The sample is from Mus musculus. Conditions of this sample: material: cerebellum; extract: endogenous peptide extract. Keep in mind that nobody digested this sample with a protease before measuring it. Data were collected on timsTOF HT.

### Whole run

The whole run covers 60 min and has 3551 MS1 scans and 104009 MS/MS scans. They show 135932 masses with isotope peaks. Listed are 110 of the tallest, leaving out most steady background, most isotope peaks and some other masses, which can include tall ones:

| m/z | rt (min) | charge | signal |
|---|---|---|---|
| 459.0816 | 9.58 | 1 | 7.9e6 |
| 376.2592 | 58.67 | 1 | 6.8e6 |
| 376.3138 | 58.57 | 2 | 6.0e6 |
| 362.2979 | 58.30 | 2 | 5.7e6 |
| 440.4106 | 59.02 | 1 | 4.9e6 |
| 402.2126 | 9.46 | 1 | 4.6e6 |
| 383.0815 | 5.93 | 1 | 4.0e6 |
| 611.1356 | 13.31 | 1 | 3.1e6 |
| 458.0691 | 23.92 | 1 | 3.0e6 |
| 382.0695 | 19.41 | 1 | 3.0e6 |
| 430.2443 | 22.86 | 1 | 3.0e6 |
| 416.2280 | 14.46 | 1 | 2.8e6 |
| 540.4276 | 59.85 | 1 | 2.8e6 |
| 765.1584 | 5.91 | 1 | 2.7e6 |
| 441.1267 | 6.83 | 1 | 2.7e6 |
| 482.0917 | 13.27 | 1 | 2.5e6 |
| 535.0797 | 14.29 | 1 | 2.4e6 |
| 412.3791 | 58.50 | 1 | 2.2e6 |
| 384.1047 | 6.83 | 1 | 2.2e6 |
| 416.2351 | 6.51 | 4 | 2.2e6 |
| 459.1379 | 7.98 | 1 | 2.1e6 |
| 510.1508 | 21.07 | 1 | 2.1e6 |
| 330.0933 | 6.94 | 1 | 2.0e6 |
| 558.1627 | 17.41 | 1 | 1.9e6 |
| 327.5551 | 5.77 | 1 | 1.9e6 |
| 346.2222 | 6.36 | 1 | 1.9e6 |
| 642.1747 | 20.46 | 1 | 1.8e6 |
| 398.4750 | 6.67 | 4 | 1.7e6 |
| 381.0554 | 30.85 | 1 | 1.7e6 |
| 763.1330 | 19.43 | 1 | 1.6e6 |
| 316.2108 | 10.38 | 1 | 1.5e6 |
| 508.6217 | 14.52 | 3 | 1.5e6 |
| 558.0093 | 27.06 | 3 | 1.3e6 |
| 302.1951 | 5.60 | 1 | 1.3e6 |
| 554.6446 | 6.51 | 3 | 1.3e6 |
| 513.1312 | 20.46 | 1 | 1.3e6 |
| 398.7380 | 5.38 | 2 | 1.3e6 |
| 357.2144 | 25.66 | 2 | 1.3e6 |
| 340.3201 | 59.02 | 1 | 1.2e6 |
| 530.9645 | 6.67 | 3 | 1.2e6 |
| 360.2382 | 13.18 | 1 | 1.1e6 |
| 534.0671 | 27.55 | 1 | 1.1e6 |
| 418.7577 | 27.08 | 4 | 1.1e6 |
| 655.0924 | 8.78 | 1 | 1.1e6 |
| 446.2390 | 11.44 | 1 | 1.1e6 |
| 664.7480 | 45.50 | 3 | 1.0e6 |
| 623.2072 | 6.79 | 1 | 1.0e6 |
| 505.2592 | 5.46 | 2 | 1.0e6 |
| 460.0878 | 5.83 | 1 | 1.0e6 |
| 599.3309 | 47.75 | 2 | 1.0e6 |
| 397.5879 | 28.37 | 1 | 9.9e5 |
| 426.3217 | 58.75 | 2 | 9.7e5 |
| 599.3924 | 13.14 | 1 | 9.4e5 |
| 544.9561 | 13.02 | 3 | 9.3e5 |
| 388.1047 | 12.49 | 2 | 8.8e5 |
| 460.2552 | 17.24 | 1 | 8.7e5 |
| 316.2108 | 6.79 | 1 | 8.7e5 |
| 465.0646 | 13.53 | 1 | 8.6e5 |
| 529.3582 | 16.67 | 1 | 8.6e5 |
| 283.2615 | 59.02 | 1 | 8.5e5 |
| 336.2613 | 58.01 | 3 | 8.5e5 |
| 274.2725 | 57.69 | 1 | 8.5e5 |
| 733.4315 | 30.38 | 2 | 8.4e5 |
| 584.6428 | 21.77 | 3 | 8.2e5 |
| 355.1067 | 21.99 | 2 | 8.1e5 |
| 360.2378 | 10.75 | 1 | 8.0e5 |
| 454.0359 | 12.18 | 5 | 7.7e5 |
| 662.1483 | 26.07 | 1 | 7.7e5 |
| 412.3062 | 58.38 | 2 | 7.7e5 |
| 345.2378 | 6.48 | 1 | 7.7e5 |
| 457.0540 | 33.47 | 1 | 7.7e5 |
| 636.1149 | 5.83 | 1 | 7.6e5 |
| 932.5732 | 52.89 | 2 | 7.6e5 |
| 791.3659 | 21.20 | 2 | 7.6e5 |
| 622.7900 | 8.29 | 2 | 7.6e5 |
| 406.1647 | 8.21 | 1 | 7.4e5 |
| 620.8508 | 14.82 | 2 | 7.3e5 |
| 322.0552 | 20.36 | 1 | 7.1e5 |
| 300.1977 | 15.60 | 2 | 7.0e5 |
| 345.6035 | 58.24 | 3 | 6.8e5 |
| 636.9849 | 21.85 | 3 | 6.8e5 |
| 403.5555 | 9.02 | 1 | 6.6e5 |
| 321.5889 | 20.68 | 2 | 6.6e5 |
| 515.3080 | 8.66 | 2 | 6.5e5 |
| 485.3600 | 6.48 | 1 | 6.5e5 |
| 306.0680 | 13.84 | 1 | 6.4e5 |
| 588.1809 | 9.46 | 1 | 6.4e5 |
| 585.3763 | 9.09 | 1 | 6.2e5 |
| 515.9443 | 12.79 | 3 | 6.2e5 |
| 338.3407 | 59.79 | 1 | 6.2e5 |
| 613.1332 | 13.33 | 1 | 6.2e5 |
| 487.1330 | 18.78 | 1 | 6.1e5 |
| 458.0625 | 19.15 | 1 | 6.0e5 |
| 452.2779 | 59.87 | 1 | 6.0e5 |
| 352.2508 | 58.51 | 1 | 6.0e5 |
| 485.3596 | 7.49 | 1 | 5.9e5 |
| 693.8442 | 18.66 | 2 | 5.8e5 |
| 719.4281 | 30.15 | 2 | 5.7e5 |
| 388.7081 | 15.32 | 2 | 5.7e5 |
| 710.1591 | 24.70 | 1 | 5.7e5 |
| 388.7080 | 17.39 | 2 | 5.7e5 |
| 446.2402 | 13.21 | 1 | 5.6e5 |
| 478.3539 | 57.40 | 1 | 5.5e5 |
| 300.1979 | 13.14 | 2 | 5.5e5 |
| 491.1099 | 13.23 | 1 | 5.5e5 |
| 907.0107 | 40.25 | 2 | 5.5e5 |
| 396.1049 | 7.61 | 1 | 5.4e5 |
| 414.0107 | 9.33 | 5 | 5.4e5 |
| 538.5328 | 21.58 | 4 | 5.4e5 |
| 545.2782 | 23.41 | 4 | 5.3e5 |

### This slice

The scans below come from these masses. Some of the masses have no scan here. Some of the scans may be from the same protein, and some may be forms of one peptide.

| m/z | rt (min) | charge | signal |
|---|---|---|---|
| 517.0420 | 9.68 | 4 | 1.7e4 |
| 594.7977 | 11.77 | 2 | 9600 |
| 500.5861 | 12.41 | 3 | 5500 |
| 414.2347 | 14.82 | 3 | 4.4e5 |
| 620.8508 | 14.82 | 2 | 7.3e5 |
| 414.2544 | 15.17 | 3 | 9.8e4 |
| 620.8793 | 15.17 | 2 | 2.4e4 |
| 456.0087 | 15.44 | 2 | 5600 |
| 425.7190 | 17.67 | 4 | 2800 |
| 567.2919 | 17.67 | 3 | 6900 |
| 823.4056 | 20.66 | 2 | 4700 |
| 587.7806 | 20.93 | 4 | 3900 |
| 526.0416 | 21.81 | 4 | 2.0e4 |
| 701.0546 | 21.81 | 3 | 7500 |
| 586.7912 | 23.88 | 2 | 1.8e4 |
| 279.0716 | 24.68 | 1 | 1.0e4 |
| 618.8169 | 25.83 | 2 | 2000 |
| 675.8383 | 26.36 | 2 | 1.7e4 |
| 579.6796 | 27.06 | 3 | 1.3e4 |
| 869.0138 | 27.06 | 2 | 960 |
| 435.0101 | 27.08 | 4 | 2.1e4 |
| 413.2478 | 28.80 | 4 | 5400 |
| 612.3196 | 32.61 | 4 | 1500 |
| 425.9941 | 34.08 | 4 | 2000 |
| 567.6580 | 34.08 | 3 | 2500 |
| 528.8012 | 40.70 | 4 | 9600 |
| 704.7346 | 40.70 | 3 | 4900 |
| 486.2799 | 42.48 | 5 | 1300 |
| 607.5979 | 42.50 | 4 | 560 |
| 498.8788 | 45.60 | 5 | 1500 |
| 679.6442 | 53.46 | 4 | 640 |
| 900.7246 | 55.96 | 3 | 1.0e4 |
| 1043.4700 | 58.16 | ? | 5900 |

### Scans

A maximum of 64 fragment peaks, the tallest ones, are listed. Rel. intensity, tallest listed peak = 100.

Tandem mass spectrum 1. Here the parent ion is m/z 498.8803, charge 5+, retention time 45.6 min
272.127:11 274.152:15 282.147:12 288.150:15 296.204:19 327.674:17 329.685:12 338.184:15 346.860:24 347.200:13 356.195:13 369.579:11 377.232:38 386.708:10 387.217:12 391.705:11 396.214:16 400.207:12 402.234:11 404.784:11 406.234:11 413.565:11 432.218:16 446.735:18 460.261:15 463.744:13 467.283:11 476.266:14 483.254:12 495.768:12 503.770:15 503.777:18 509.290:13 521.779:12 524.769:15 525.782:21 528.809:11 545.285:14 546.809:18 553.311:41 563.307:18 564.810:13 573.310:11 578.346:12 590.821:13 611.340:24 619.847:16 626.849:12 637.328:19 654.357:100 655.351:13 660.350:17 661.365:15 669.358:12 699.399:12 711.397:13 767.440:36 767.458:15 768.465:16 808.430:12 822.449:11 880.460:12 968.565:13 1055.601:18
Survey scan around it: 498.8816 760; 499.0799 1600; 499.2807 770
First choice: PAVHASLDKFLASVSTVLTSKYR, low; else PAVHASLDKFIASVSTVLTSKYR, low
Mass alone cannot separate the I and L versions.
Ions assigned for the leading candidate: 338.18 y2 +YR, 553.31 y4 +SK, 654.36 y5 +T, 767.44 y6 +L, 476.27 b5, 282.15 b6(2+) +S, 396.21 b8(2+) +LD, 460.26 b9(2+) +K, 356.20 b10(3+) +F, 669.36 b13(2+) +LAS, 637.33 y5-NH3, 387.22 b4-H2O, 545.29 b6-H2O, 329.69 b7-H2O(2+), 660.35 b13-H2O(2+)

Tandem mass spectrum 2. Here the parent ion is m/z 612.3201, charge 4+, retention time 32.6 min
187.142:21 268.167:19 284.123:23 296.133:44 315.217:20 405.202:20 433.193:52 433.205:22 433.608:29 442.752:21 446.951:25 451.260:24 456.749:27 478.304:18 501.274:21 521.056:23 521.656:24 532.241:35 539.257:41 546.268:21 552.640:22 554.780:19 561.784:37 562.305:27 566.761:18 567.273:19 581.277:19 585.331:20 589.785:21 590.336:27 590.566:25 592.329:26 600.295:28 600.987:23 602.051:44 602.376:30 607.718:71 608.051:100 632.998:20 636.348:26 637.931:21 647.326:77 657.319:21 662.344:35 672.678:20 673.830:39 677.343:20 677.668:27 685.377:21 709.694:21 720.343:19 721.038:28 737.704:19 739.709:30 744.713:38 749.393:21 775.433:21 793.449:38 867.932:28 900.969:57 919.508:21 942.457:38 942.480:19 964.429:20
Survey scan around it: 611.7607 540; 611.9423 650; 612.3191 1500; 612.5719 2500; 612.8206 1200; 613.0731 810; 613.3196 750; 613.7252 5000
First choice: TLASHHPADFTPAVHASLDKFLA, low; else TLASHHPADFTPAVHASLDKFIA, low
Mass alone cannot separate the I and L versions.
Ions assigned for the leading candidate: 478.30 y4, 793.45 y7 +SLD, 501.27 y9(2+) +HA, 685.38 y13(2+), 721.04 y20(3+), 744.71 y21(3+) +A, 647.33 b6, 539.26 b10(2+), 589.79 b11(2+) +T, 673.83 b13(2+) +PA, 775.43 y7-H2O, 268.17 b3-H2O, 187.14 a2, 284.12 int(PAD), 296.13 int(ASH), 433.19 int(ASHH), 532.24 int(PADFT)

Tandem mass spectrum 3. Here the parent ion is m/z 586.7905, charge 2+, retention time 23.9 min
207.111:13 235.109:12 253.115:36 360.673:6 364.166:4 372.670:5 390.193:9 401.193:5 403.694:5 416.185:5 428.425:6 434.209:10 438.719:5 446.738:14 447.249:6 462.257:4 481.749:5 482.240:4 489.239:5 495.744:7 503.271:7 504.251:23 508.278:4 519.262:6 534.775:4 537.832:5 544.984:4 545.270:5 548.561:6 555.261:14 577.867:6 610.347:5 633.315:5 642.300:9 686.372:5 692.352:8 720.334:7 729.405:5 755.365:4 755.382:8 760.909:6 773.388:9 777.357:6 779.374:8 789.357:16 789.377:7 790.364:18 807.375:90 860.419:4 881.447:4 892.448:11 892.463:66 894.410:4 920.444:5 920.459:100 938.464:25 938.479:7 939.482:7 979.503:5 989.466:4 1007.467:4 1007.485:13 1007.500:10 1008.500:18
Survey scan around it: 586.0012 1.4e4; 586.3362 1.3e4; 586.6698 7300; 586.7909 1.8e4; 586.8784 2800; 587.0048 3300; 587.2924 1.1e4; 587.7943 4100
First choice: SFGARNSSISF, very high
Ions assigned: 253.12 y2 +SF, 881.45 y8, 938.46 y9 +G, 235.11 b2 +SF, 519.26 b5 +GAR, 633.32 b6 +N, 720.33 b7 +S, 360.67 b7(2+), 807.38 b8 +S, 920.46 b9 +I, 1007.49 b10 +S, 504.25 b10(2+), 789.36 b8-H2O, 989.47 b10-H2O, 495.74 b10-NH3(2+), 207.11 a2, 779.37 a8, 892.46 a9

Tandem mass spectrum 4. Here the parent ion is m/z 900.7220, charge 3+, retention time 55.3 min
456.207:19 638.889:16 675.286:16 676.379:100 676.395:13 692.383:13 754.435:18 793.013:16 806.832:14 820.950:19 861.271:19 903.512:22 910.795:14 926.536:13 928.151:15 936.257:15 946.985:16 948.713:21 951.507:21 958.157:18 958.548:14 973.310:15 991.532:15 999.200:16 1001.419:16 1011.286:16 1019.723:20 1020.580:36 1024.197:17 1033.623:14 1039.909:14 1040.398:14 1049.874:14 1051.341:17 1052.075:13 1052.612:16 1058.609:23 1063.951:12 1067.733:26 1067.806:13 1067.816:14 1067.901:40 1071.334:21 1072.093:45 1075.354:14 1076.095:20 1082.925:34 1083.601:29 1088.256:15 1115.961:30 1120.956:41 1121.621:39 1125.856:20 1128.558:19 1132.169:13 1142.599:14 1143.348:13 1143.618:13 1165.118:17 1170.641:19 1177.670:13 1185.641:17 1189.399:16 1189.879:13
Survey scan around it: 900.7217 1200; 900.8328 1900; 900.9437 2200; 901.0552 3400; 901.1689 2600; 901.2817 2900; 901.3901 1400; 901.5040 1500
First choice: unassigned

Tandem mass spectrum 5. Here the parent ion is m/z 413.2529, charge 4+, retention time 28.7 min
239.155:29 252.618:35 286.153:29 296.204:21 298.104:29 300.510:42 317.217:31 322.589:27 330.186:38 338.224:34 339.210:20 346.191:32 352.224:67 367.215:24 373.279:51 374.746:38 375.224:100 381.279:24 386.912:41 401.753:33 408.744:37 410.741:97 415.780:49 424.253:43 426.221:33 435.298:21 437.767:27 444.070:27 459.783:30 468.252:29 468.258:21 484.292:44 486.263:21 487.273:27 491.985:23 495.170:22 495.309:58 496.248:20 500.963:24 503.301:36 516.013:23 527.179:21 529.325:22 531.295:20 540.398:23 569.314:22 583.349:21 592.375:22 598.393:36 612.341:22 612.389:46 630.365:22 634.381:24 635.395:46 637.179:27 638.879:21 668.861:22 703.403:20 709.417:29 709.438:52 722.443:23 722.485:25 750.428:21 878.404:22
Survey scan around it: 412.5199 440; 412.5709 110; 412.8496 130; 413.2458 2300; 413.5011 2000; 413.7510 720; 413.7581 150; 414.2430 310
First choice: AHKLRVDPVNFKLL, high
Ions assigned: 373.28 y3 +KLL, 634.38 y5 +NF, 410.74 b7(2+), 703.40 b12(2+), 630.37 b11-H2O(2+), 408.74 prec-H2O(4+)

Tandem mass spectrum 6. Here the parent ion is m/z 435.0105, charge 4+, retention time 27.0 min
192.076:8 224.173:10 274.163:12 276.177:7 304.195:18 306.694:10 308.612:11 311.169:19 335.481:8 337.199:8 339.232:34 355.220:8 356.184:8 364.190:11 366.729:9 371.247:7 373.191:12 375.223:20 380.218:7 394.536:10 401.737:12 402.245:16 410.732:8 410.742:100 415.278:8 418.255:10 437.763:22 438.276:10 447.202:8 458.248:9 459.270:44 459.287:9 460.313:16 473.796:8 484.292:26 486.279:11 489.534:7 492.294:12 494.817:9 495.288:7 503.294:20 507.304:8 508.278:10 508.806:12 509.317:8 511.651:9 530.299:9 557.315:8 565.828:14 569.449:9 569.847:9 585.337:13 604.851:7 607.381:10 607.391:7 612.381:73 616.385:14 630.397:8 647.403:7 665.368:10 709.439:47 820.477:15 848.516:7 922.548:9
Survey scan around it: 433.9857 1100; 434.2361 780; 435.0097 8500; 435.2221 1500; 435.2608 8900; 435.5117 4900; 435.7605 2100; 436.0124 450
First choice: AHKLRVDPVNFKLLS, high
Ions assigned: 460.31 y4, 607.38 y5 +F, 304.20 y5(2+), 337.20 b3 +AHK, 820.48 b7, 410.74 b7(2+), 274.16 b7(3+), 459.27 b8(2+) +P, 508.81 b9(2+) +V, 565.83 b10(2+) +N, 508.28 y9-NH3(2+), 401.74 b7-H2O(2+), 557.32 b10-NH3(2+), 311.17 int(PVN), 484.29 int(LRVD), 503.29 int(NFKL)

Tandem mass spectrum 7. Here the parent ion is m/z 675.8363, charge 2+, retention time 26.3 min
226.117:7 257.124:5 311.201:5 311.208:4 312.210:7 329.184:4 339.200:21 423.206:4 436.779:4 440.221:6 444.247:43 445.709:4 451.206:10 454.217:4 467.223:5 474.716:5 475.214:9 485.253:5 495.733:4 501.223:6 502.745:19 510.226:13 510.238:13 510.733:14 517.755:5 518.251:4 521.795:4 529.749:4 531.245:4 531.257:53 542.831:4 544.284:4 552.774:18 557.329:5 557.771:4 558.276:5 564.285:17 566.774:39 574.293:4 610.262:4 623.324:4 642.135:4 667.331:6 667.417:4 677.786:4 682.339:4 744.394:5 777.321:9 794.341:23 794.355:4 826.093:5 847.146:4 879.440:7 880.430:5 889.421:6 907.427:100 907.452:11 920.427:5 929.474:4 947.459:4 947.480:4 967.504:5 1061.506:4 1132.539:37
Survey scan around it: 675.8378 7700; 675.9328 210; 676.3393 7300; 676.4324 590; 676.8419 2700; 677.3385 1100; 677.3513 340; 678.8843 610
First choice: NAAGHLDDLPGALS, very high
Ions assigned: 444.25 y5, 557.33 y6 +L, 257.12 b3 +NAA, 451.21 b5 +GH, 564.29 b6 +L, 794.34 b8 +DD, 907.43 b9 +L, 454.22 b9(2+), 502.75 b10(2+) +P, 1061.51 b11 +G, 531.26 b11(2+), 1132.54 b12 +A, 566.77 b12(2+), 623.32 b13(2+) +L, 329.18 y4-H2O, 574.29 y12-H2O(2+), 777.32 b8-NH3, 889.42 b9-H2O, 445.71 b9-NH3(2+), 557.77 b12-H2O(2+), 667.33 prec-NH3(2+), 226.12 int(PGA), 339.20 int(LPGA), 558.28 b12-H2O(2+) 13C

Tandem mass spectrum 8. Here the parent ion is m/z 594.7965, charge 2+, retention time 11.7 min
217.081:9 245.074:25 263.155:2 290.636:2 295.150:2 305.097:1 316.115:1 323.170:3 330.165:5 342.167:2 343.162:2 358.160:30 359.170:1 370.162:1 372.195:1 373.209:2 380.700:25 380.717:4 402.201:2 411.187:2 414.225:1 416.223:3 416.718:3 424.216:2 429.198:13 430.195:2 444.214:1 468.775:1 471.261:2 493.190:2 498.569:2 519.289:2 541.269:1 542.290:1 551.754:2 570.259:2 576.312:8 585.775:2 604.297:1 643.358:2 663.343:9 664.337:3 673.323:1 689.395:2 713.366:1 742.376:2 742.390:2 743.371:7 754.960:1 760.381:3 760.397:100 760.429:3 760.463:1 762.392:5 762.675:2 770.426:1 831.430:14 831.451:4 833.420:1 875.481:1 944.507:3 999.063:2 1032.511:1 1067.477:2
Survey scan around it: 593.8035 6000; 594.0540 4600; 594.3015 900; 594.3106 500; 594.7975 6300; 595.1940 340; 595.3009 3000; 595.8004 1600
First choice: DELAPSGTGVSR, very high
Ions assigned: 519.29 y5, 576.31 y6 +G, 663.34 y7 +S, 760.40 y8 +P, 380.70 y8(2+), 831.43 y9 +A, 416.22 y9(2+), 944.51 y10 +L, 245.07 b2 +DE, 358.16 b3 +L, 429.20 b4 +A, 323.17 y7-H2O(2+), 742.39 y8-H2O, 743.37 y8-NH3, 411.19 b4-H2O, 217.08 a2, 330.17 a3, 343.16 int(PSGT)

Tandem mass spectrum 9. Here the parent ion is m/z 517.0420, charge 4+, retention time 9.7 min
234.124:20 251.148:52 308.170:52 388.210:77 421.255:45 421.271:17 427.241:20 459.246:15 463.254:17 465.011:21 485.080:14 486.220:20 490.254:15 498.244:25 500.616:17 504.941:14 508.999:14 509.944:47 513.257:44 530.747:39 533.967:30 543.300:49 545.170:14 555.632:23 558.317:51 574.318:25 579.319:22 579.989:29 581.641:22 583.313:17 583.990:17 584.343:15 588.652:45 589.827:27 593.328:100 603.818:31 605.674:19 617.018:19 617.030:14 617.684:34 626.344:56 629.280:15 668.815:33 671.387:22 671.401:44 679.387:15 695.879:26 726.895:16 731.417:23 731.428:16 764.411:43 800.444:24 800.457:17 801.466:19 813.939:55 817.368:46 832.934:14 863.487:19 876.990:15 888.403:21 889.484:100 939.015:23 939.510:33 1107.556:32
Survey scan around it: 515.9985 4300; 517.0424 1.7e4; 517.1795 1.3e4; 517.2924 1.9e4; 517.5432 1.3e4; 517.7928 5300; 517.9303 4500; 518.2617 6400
First choice: no confident match

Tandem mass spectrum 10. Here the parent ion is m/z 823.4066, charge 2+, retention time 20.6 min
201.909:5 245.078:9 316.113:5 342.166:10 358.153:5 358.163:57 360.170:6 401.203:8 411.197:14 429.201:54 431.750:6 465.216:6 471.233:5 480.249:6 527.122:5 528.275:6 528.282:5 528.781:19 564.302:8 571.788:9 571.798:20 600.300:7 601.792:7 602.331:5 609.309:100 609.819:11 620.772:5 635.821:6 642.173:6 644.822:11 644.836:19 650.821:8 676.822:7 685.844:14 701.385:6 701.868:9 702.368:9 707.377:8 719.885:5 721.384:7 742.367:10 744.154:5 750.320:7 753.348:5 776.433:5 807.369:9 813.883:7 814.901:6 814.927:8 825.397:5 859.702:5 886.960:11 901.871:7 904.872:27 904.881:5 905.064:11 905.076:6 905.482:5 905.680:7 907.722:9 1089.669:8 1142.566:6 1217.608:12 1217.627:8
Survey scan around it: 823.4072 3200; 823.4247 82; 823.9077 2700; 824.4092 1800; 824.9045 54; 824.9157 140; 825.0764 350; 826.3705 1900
Compared with scan 8, this peptide measures about 457.22 Da heavier. Shared peaks include that scan's b2, b3 and b4. Shifted by that mass, divided by the ion's charge: scan 8's y8 to 1217.61 (y13 here), y8(2+) to 609.31 (y13(2+) here), y9(2+) to 644.82 (y14(2+) here).
First choice: DELAPSGTGVSREALSG, high
Ions assigned: 1217.61 y13, 609.31 y13(2+), 644.82 y14(2+) +A, 245.08 b2 +DE, 358.16 b3 +L, 429.20 b4 +A, 685.84 b14(2+), 742.37 b15(2+) +L, 401.20 y8-NH3(2+), 480.25 y10-NH3(2+), 600.30 y13-H2O(2+), 635.82 y14-H2O(2+), 753.35 b8-H2O, 676.82 b14-H2O(2+), 814.90 prec-NH3(2+)

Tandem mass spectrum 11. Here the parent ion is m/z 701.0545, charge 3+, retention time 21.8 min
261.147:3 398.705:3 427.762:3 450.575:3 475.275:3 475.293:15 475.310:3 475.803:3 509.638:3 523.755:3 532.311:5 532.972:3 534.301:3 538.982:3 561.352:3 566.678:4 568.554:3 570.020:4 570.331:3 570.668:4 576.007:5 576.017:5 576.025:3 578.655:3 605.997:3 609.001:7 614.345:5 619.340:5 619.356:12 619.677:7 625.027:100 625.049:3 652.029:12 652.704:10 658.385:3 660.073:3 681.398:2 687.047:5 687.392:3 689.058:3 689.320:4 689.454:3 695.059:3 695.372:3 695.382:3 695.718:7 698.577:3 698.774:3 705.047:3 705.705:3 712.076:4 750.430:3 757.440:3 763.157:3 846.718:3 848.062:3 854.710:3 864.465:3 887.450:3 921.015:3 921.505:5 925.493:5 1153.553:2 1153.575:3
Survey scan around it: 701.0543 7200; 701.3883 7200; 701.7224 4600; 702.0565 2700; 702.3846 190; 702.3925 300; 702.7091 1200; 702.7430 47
First choice: (+42.01)-ADPRDKALQDYRKKLLE, high
Ions assigned: 261.15 y2 +LE, 475.29 y7(2+), 398.71 b7(2+), 864.47 b14(2+), 921.02 b15(2+) +L, 695.06 prec-H2O(3+), 695.38 prec-NH3(3+)

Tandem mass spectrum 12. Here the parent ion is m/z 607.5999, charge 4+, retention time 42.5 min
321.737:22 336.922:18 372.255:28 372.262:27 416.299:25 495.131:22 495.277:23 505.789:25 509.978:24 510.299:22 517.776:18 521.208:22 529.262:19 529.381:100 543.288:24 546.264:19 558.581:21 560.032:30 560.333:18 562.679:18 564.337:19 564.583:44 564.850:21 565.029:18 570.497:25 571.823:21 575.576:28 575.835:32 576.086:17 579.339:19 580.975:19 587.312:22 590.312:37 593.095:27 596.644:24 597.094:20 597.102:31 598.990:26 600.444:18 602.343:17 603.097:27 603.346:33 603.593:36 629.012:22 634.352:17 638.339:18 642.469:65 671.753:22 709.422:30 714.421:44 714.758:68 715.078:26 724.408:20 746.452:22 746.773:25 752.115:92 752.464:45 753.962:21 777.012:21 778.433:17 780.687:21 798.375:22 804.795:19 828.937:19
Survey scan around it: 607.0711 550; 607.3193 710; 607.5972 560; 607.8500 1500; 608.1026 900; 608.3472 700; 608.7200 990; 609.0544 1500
First choice: (+42.01)-MLSRLQELRKEEETLLRLK, high
Ions assigned: 416.30 y3 +RLK, 529.38 y4 +L, 642.47 y5 +L, 321.74 y5(2+), 372.26 y6(2+) +T, 509.98 y12(3+), 714.42 y17(3+), 752.12 y18(3+) +L, 564.34 y18(4+), 603.10 prec-H2O(4+), 603.35 prec-NH3(4+), 543.29 int(RKEE), 564.58 y18(4+) 13C, 603.59 prec-NH3(4+) 13C, 714.76 y17(3+) 13C

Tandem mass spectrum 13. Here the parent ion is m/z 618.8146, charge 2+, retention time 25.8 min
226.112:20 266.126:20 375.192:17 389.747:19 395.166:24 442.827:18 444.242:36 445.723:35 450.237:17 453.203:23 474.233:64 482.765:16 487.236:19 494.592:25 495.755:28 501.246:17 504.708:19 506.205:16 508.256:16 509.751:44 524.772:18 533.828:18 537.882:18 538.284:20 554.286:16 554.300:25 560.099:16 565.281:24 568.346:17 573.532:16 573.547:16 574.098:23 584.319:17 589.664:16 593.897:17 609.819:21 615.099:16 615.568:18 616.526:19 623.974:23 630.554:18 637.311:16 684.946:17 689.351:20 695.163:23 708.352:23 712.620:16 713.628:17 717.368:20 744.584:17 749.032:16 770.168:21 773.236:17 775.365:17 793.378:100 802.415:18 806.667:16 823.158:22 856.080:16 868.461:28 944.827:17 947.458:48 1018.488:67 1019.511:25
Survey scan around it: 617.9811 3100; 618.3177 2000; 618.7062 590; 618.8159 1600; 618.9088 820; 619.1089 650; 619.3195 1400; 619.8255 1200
Relative to scan 7, the neutral mass is about 114.04 Da lighter. The peaks in common include that scan's y5. Shifted by that mass, divided by the ion's charge: scan 7's b6 to 450.24 (b5 here), b9 to 793.38 (b8 here), b10(2+) to 445.72 (b9(2+) here), b11 to 947.46 (b10 here), b11(2+) to 474.23 (b10(2+) here).
First choice: AAGHLDDLPGALS, very high
Ions assigned: 444.24 y5, 450.24 b5, 565.28 b6 +D, 793.38 b8 +DL, 445.72 b9(2+) +P, 947.46 b10 +G, 474.23 b10(2+), 1018.49 b11 +A, 509.75 b11(2+), 1019.51 y10-H2O, 775.37 b8-H2O, 609.82 prec-H2O(2+), 266.13 int(AGH)

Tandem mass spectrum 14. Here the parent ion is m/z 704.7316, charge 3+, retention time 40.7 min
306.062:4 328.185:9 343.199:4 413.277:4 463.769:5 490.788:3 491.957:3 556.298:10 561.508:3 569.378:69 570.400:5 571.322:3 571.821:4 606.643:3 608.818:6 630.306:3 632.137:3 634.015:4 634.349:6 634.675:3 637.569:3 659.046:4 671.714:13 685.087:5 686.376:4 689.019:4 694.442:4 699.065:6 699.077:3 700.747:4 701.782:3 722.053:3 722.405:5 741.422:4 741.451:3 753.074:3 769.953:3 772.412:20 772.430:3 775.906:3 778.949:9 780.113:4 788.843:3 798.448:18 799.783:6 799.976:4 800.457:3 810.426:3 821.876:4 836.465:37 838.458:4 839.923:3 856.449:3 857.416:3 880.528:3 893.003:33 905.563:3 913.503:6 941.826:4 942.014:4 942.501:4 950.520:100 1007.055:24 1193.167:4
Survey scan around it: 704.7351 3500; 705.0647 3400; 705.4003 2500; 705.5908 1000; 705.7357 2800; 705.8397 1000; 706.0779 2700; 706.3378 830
First choice: VLDLDLFRVDKGGDPALIR, very high
Ions assigned: 569.38 y5, 741.42 y7 +GD, 798.45 y8 +G, 463.77 y9(2+) +K, 722.41 y13(2+), 778.95 y14(2+) +L, 836.47 y15(2+) +D, 893.00 y16(2+) +L, 950.52 y17(2+) +D, 634.02 y17(3+), 1007.06 y18(2+) +L, 328.19 b3 +VLD, 556.30 b5 +LD, 686.38 b12(2+), 772.41 b14(2+) +GD, 856.45 b16(2+) +PA, 769.95 y14-H2O(2+), 942.01 y17-NH3(2+), 699.07 prec-NH3(3+), 343.20 int(VDK), 634.35 y17(3+) 13C

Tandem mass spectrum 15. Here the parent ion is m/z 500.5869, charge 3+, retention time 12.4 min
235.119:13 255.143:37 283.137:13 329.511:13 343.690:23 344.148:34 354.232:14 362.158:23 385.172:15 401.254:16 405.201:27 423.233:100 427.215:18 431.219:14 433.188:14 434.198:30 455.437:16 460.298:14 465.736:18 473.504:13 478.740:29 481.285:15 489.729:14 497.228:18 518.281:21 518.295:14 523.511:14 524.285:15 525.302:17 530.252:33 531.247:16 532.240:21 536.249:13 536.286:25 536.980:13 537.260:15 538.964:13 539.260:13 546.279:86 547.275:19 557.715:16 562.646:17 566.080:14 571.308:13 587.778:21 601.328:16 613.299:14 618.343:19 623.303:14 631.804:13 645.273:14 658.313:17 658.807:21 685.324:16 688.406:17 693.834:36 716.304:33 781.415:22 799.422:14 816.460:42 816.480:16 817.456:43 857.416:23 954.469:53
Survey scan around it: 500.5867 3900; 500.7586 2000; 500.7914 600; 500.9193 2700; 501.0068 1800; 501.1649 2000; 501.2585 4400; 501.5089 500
First choice: LASHHPADFTPAVH, very high
Ions assigned: 255.14 y2 +VH, 423.23 y4 +PA, 524.29 y5 +T, 857.42 y8 +ADF, 954.47 y9 +P, 658.31 y12(2+) +SHH, 693.83 y13(2+) +A, 546.28 b5, 539.26 b10(2+), 587.78 b11(2+) +P, 623.30 b12(2+) +A, 537.26 y10-H2O(2+), 530.25 b10-H2O(2+), 518.28 a5, 344.15 int(SHH-H2O), 362.16 int(SHH), 532.24 int(PADFT)

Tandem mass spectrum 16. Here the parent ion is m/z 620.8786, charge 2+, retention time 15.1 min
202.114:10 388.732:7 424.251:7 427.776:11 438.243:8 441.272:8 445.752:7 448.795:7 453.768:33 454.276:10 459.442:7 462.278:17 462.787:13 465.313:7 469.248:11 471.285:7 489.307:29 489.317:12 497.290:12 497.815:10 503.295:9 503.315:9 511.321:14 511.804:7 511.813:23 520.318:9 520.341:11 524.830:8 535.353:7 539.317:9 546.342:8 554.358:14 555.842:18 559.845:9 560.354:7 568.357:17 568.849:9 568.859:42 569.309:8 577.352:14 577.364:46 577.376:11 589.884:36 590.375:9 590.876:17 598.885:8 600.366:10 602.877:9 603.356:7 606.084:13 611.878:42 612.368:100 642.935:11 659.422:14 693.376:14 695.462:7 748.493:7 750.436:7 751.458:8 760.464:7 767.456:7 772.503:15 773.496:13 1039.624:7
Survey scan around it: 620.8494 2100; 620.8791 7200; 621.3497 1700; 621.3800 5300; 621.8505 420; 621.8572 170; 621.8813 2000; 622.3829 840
First choice: (+42.01)-AAQRLGKRVLS, very high
Ions assigned: 659.42 y6, 772.50 y7 +L, 469.25 b4, 767.46 b7 +LGK, 462.28 b8(2+) +R, 511.81 b9(2+) +V, 568.36 b10(2+) +L, 1039.62 y9-NH3, 520.32 y9-NH3(2+), 555.84 y10-NH3(2+), 750.44 b7-NH3, 453.77 b8-NH3(2+), 503.30 b9-NH3(2+), 559.85 b10-NH3(2+), 611.88 prec-H2O(2+), 612.37 prec-NH3(2+)

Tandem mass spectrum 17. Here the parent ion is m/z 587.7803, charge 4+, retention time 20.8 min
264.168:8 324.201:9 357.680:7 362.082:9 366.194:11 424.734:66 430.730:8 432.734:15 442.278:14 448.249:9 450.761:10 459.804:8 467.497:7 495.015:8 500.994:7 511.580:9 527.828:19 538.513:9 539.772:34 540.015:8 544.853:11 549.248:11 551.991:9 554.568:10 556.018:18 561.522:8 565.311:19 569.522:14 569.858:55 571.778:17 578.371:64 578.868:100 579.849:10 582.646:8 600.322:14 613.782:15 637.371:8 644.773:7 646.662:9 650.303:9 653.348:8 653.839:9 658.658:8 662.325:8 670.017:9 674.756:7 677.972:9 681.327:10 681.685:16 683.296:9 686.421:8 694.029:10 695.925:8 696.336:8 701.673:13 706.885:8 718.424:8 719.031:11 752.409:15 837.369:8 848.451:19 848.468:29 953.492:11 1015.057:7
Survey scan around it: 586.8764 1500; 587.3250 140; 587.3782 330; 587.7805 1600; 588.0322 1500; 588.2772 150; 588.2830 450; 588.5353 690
First choice: unidentified

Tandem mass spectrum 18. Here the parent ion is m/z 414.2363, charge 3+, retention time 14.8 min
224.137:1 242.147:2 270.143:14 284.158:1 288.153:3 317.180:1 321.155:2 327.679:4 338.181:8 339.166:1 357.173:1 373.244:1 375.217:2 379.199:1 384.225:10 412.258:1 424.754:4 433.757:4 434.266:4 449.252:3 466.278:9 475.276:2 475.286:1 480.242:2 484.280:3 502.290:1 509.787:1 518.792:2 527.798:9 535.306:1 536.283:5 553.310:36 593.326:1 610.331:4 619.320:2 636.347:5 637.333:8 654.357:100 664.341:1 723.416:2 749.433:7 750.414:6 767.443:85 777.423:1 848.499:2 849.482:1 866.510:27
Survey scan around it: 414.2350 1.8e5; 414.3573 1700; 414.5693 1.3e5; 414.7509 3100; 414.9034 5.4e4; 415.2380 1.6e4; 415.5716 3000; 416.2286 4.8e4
First choice: SVSTVLTSKYR, very high
Ions assigned: 338.18 y2 +YR, 466.28 y3 +K, 553.31 y4 +S, 654.36 y5 +T, 327.68 y5(2+), 767.44 y6 +L, 384.23 y6(2+), 866.51 y7 +V, 433.76 y7(2+), 484.28 y8(2+) +T, 527.80 y9(2+) +S, 321.16 y2-NH3, 449.25 y3-NH3, 535.31 y4-H2O, 536.28 y4-NH3, 636.35 y5-H2O, 637.33 y5-NH3, 749.43 y6-H2O, 750.41 y6-NH3, 375.22 y6-H2O(2+), 848.50 y7-H2O, 849.48 y7-NH3, 424.75 y7-H2O(2+), 475.28 y8-H2O(2+), 518.79 y9-H2O(2+), 357.17 b4-H2O, 270.14 int(VST-H2O), 288.15 int(VST), 317.18 int(TSK), 379.20 int(SKY), 480.24 int(TSKY)

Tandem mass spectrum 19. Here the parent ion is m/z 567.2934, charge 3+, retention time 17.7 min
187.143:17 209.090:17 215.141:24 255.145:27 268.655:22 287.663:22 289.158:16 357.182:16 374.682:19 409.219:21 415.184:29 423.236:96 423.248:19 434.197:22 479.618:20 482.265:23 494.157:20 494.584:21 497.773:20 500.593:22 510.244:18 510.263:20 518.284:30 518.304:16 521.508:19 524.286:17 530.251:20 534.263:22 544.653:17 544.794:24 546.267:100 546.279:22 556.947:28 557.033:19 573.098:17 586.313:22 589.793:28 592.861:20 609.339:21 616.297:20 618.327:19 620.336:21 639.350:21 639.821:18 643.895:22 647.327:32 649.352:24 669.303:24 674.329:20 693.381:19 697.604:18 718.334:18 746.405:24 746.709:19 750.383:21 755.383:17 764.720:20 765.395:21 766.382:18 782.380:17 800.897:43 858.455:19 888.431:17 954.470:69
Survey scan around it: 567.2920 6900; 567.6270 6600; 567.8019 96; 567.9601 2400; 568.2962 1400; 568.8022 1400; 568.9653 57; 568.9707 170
Relative to scan 15, the neutral mass is about 200.12 Da heavier. Shared peaks include that scan's y2, y4, y5 and y9. Moved by the same mass: scan 15's b5 to 746.41 (b7 here).
First choice: VTLASHHPADFTPAVH, high
Ions assigned: 255.15 y2 +VH, 423.24 y4 +PA, 524.29 y5 +T, 954.47 y9, 546.27 y10(2+) +H, 750.38 y14(2+), 800.90 y15(2+) +T, 609.34 b6, 746.41 b7 +H, 409.22 int(LASH)

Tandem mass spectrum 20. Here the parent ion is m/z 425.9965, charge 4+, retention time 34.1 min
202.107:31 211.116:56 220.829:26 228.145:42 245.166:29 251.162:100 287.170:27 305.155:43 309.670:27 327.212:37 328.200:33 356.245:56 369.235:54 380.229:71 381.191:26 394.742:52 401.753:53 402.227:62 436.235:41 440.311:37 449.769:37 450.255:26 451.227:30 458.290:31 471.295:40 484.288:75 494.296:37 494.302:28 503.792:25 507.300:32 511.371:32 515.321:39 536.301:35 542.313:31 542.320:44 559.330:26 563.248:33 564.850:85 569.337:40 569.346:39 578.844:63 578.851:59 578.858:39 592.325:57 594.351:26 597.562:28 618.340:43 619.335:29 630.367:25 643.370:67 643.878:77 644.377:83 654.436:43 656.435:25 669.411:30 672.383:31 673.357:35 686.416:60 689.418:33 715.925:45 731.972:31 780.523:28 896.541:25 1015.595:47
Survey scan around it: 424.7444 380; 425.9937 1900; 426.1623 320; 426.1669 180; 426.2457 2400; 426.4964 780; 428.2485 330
First choice: ARKFDVLRAVELFH, high
Ions assigned: 436.24 y7(2+), 542.32 y9(2+) +VL, 673.36 y11(2+) +FD, 228.15 b2 +AR, 356.25 b3 +K, 618.34 b5 +FD, 309.67 b5(2+), 578.85 b10(2+), 643.37 b11(2+) +E, 211.12 b2-NH3, 643.88 b11(2+) 13C, 644.38 b11(2+) 13C2

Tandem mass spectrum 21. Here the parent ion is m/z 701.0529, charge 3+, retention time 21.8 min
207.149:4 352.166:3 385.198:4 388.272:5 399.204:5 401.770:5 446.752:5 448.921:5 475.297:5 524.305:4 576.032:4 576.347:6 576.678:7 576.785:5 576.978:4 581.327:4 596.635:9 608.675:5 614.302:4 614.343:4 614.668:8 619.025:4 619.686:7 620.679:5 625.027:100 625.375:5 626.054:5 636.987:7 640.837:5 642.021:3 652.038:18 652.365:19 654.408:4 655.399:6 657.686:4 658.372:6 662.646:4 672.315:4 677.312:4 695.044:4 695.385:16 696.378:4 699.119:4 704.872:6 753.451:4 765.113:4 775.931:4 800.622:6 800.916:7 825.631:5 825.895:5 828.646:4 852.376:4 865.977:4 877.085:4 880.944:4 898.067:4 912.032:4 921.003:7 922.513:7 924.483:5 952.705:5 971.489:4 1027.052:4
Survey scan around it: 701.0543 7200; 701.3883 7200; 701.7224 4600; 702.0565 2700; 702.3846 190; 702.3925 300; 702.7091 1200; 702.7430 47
First choice: (+42.01)-ADPRDKALQDYRKKLLE, low
Ions assigned: 475.30 y7(2+), 625.03 y15(3+), 576.79 b10(2+), 921.00 b15(2+), 524.31 y8-NH3(2+), 695.04 prec-H2O(3+), 695.39 prec-NH3(3+)

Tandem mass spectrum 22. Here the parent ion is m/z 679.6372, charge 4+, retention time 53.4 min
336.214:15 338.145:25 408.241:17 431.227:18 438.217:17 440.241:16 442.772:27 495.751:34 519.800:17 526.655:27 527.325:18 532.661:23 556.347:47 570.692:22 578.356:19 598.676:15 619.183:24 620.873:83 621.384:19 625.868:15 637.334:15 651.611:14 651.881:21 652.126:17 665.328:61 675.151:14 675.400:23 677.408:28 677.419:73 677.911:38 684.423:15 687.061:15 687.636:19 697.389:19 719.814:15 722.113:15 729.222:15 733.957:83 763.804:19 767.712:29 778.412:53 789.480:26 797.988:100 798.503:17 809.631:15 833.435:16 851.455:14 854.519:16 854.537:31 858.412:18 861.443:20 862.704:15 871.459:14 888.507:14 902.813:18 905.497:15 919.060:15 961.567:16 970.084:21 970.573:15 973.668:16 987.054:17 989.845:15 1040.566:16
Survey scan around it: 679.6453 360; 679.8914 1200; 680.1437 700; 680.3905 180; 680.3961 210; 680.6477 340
First choice: (+42.01)-ASHVDLLTELQLLEKVPTLERLR, very high
Ions assigned: 442.77 y7(2+), 556.35 y9(2+) +KV, 620.87 y10(2+) +E, 677.42 y11(2+) +L, 733.96 y12(2+) +L, 797.99 y13(2+) +Q, 854.52 y14(2+) +L, 919.06 y15(2+) +E, 684.42 y17(3+) +LT, 722.11 y18(3+) +L, 338.15 b3 +(+42.01)-ASH, 665.33 b6 +VDL, 778.41 b7 +L, 440.24 b8(2+) +T, 789.48 y13-NH3(2+), 861.44 b8-H2O, 431.23 b8-H2O(2+), 495.75 b9-H2O(2+), 637.33 a6, 675.15 prec-H2O(4+), 675.40 prec-H2O(4+) 13C

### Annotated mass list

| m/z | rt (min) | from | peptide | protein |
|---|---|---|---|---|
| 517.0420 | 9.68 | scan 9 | not assigned | - |
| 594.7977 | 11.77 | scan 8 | DELAPSGTGVSR | Aplp1 |
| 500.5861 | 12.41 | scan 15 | LASHHPADFTPAVH | Hba (or a close relative) |
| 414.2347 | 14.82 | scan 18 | SVSTVLTSKYR | Hba (or a close relative) |
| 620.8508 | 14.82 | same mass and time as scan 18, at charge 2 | SVSTVLTSKYR | Hba (or a close relative) |
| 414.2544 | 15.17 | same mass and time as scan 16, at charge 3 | (+42.01)-AAQRLGKRVLS | Ppp1r14a |
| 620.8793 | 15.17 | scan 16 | (+42.01)-AAQRLGKRVLS | Ppp1r14a |
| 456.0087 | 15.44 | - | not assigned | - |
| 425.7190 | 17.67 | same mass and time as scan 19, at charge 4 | VTLASHHPADFTPAVH | Hba (or a close relative) |
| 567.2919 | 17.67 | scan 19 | VTLASHHPADFTPAVH | Hba (or a close relative) |
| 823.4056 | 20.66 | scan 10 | DELAPSGTGVSREALSG | Aplp1 |
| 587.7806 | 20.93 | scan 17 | not assigned | - |
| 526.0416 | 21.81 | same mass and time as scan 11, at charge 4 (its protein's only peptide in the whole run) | (+42.01)-ADPRDKALQDYRKKLLE | Psmc6 (rests on one peptide) |
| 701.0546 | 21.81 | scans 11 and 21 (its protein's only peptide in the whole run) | (+42.01)-ADPRDKALQDYRKKLLE | Psmc6 (rests on one peptide) |
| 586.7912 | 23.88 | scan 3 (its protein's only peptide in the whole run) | SFGARNSSISF | Srcin1 (rests on one peptide) |
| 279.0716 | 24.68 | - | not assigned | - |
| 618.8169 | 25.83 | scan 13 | AAGHLDDLPGALS | Hba (or a close relative) |
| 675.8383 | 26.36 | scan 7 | NAAGHLDDLPGALS | a variant or close relative of Hba |
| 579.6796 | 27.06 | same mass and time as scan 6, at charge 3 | AHKLRVDPVNFKLLS | Hba (or a close relative) |
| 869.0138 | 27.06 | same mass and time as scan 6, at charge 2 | AHKLRVDPVNFKLLS | Hba (or a close relative) |
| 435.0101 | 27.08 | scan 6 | AHKLRVDPVNFKLLS | Hba (or a close relative) |
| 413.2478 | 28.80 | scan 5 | AHKLRVDPVNFKLL | Hba (or a close relative) |
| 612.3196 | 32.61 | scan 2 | TLASHHPADFTPAVHASLDKFLA (I or L uncertain) | Hba (or a close relative) |
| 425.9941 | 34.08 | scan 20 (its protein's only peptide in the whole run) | ARKFDVLRAVELFH | Ptpn9 (rests on one peptide) |
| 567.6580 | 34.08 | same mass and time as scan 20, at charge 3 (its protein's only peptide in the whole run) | ARKFDVLRAVELFH | Ptpn9 (rests on one peptide) |
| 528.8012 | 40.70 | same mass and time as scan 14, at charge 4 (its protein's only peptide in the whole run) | VLDLDLFRVDKGGDPALIR | Sars1 (rests on one peptide) |
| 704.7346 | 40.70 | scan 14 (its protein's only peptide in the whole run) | VLDLDLFRVDKGGDPALIR | Sars1 (rests on one peptide) |
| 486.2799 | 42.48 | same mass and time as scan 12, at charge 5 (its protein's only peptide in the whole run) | (+42.01)-MLSRLQELRKEEETLLRLK | Snapc5 (rests on one peptide) |
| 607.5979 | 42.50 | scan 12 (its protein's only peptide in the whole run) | (+42.01)-MLSRLQELRKEEETLLRLK | Snapc5 (rests on one peptide) |
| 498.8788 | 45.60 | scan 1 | PAVHASLDKFLASVSTVLTSKYR (I or L uncertain) | Hba (or a close relative) |
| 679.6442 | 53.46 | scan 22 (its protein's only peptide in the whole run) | (+42.01)-ASHVDLLTELQLLEKVPTLERLR | Ppp1r16b (rests on one peptide) |
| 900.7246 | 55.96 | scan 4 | not assigned | - |
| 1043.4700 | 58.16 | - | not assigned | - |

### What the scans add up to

- Scans 1, 2, 5, 6, 7, 13, 15, 18 and 19: 9 peptides of Hemoglobin subunit alpha (Hba, P01942) or of its close relatives.
- Scans 8 and 10: 2 peptides of Amyloid beta precursor like protein 1 (Aplp1, Q03157). These scans cover residues 572-588 of its 654 residues.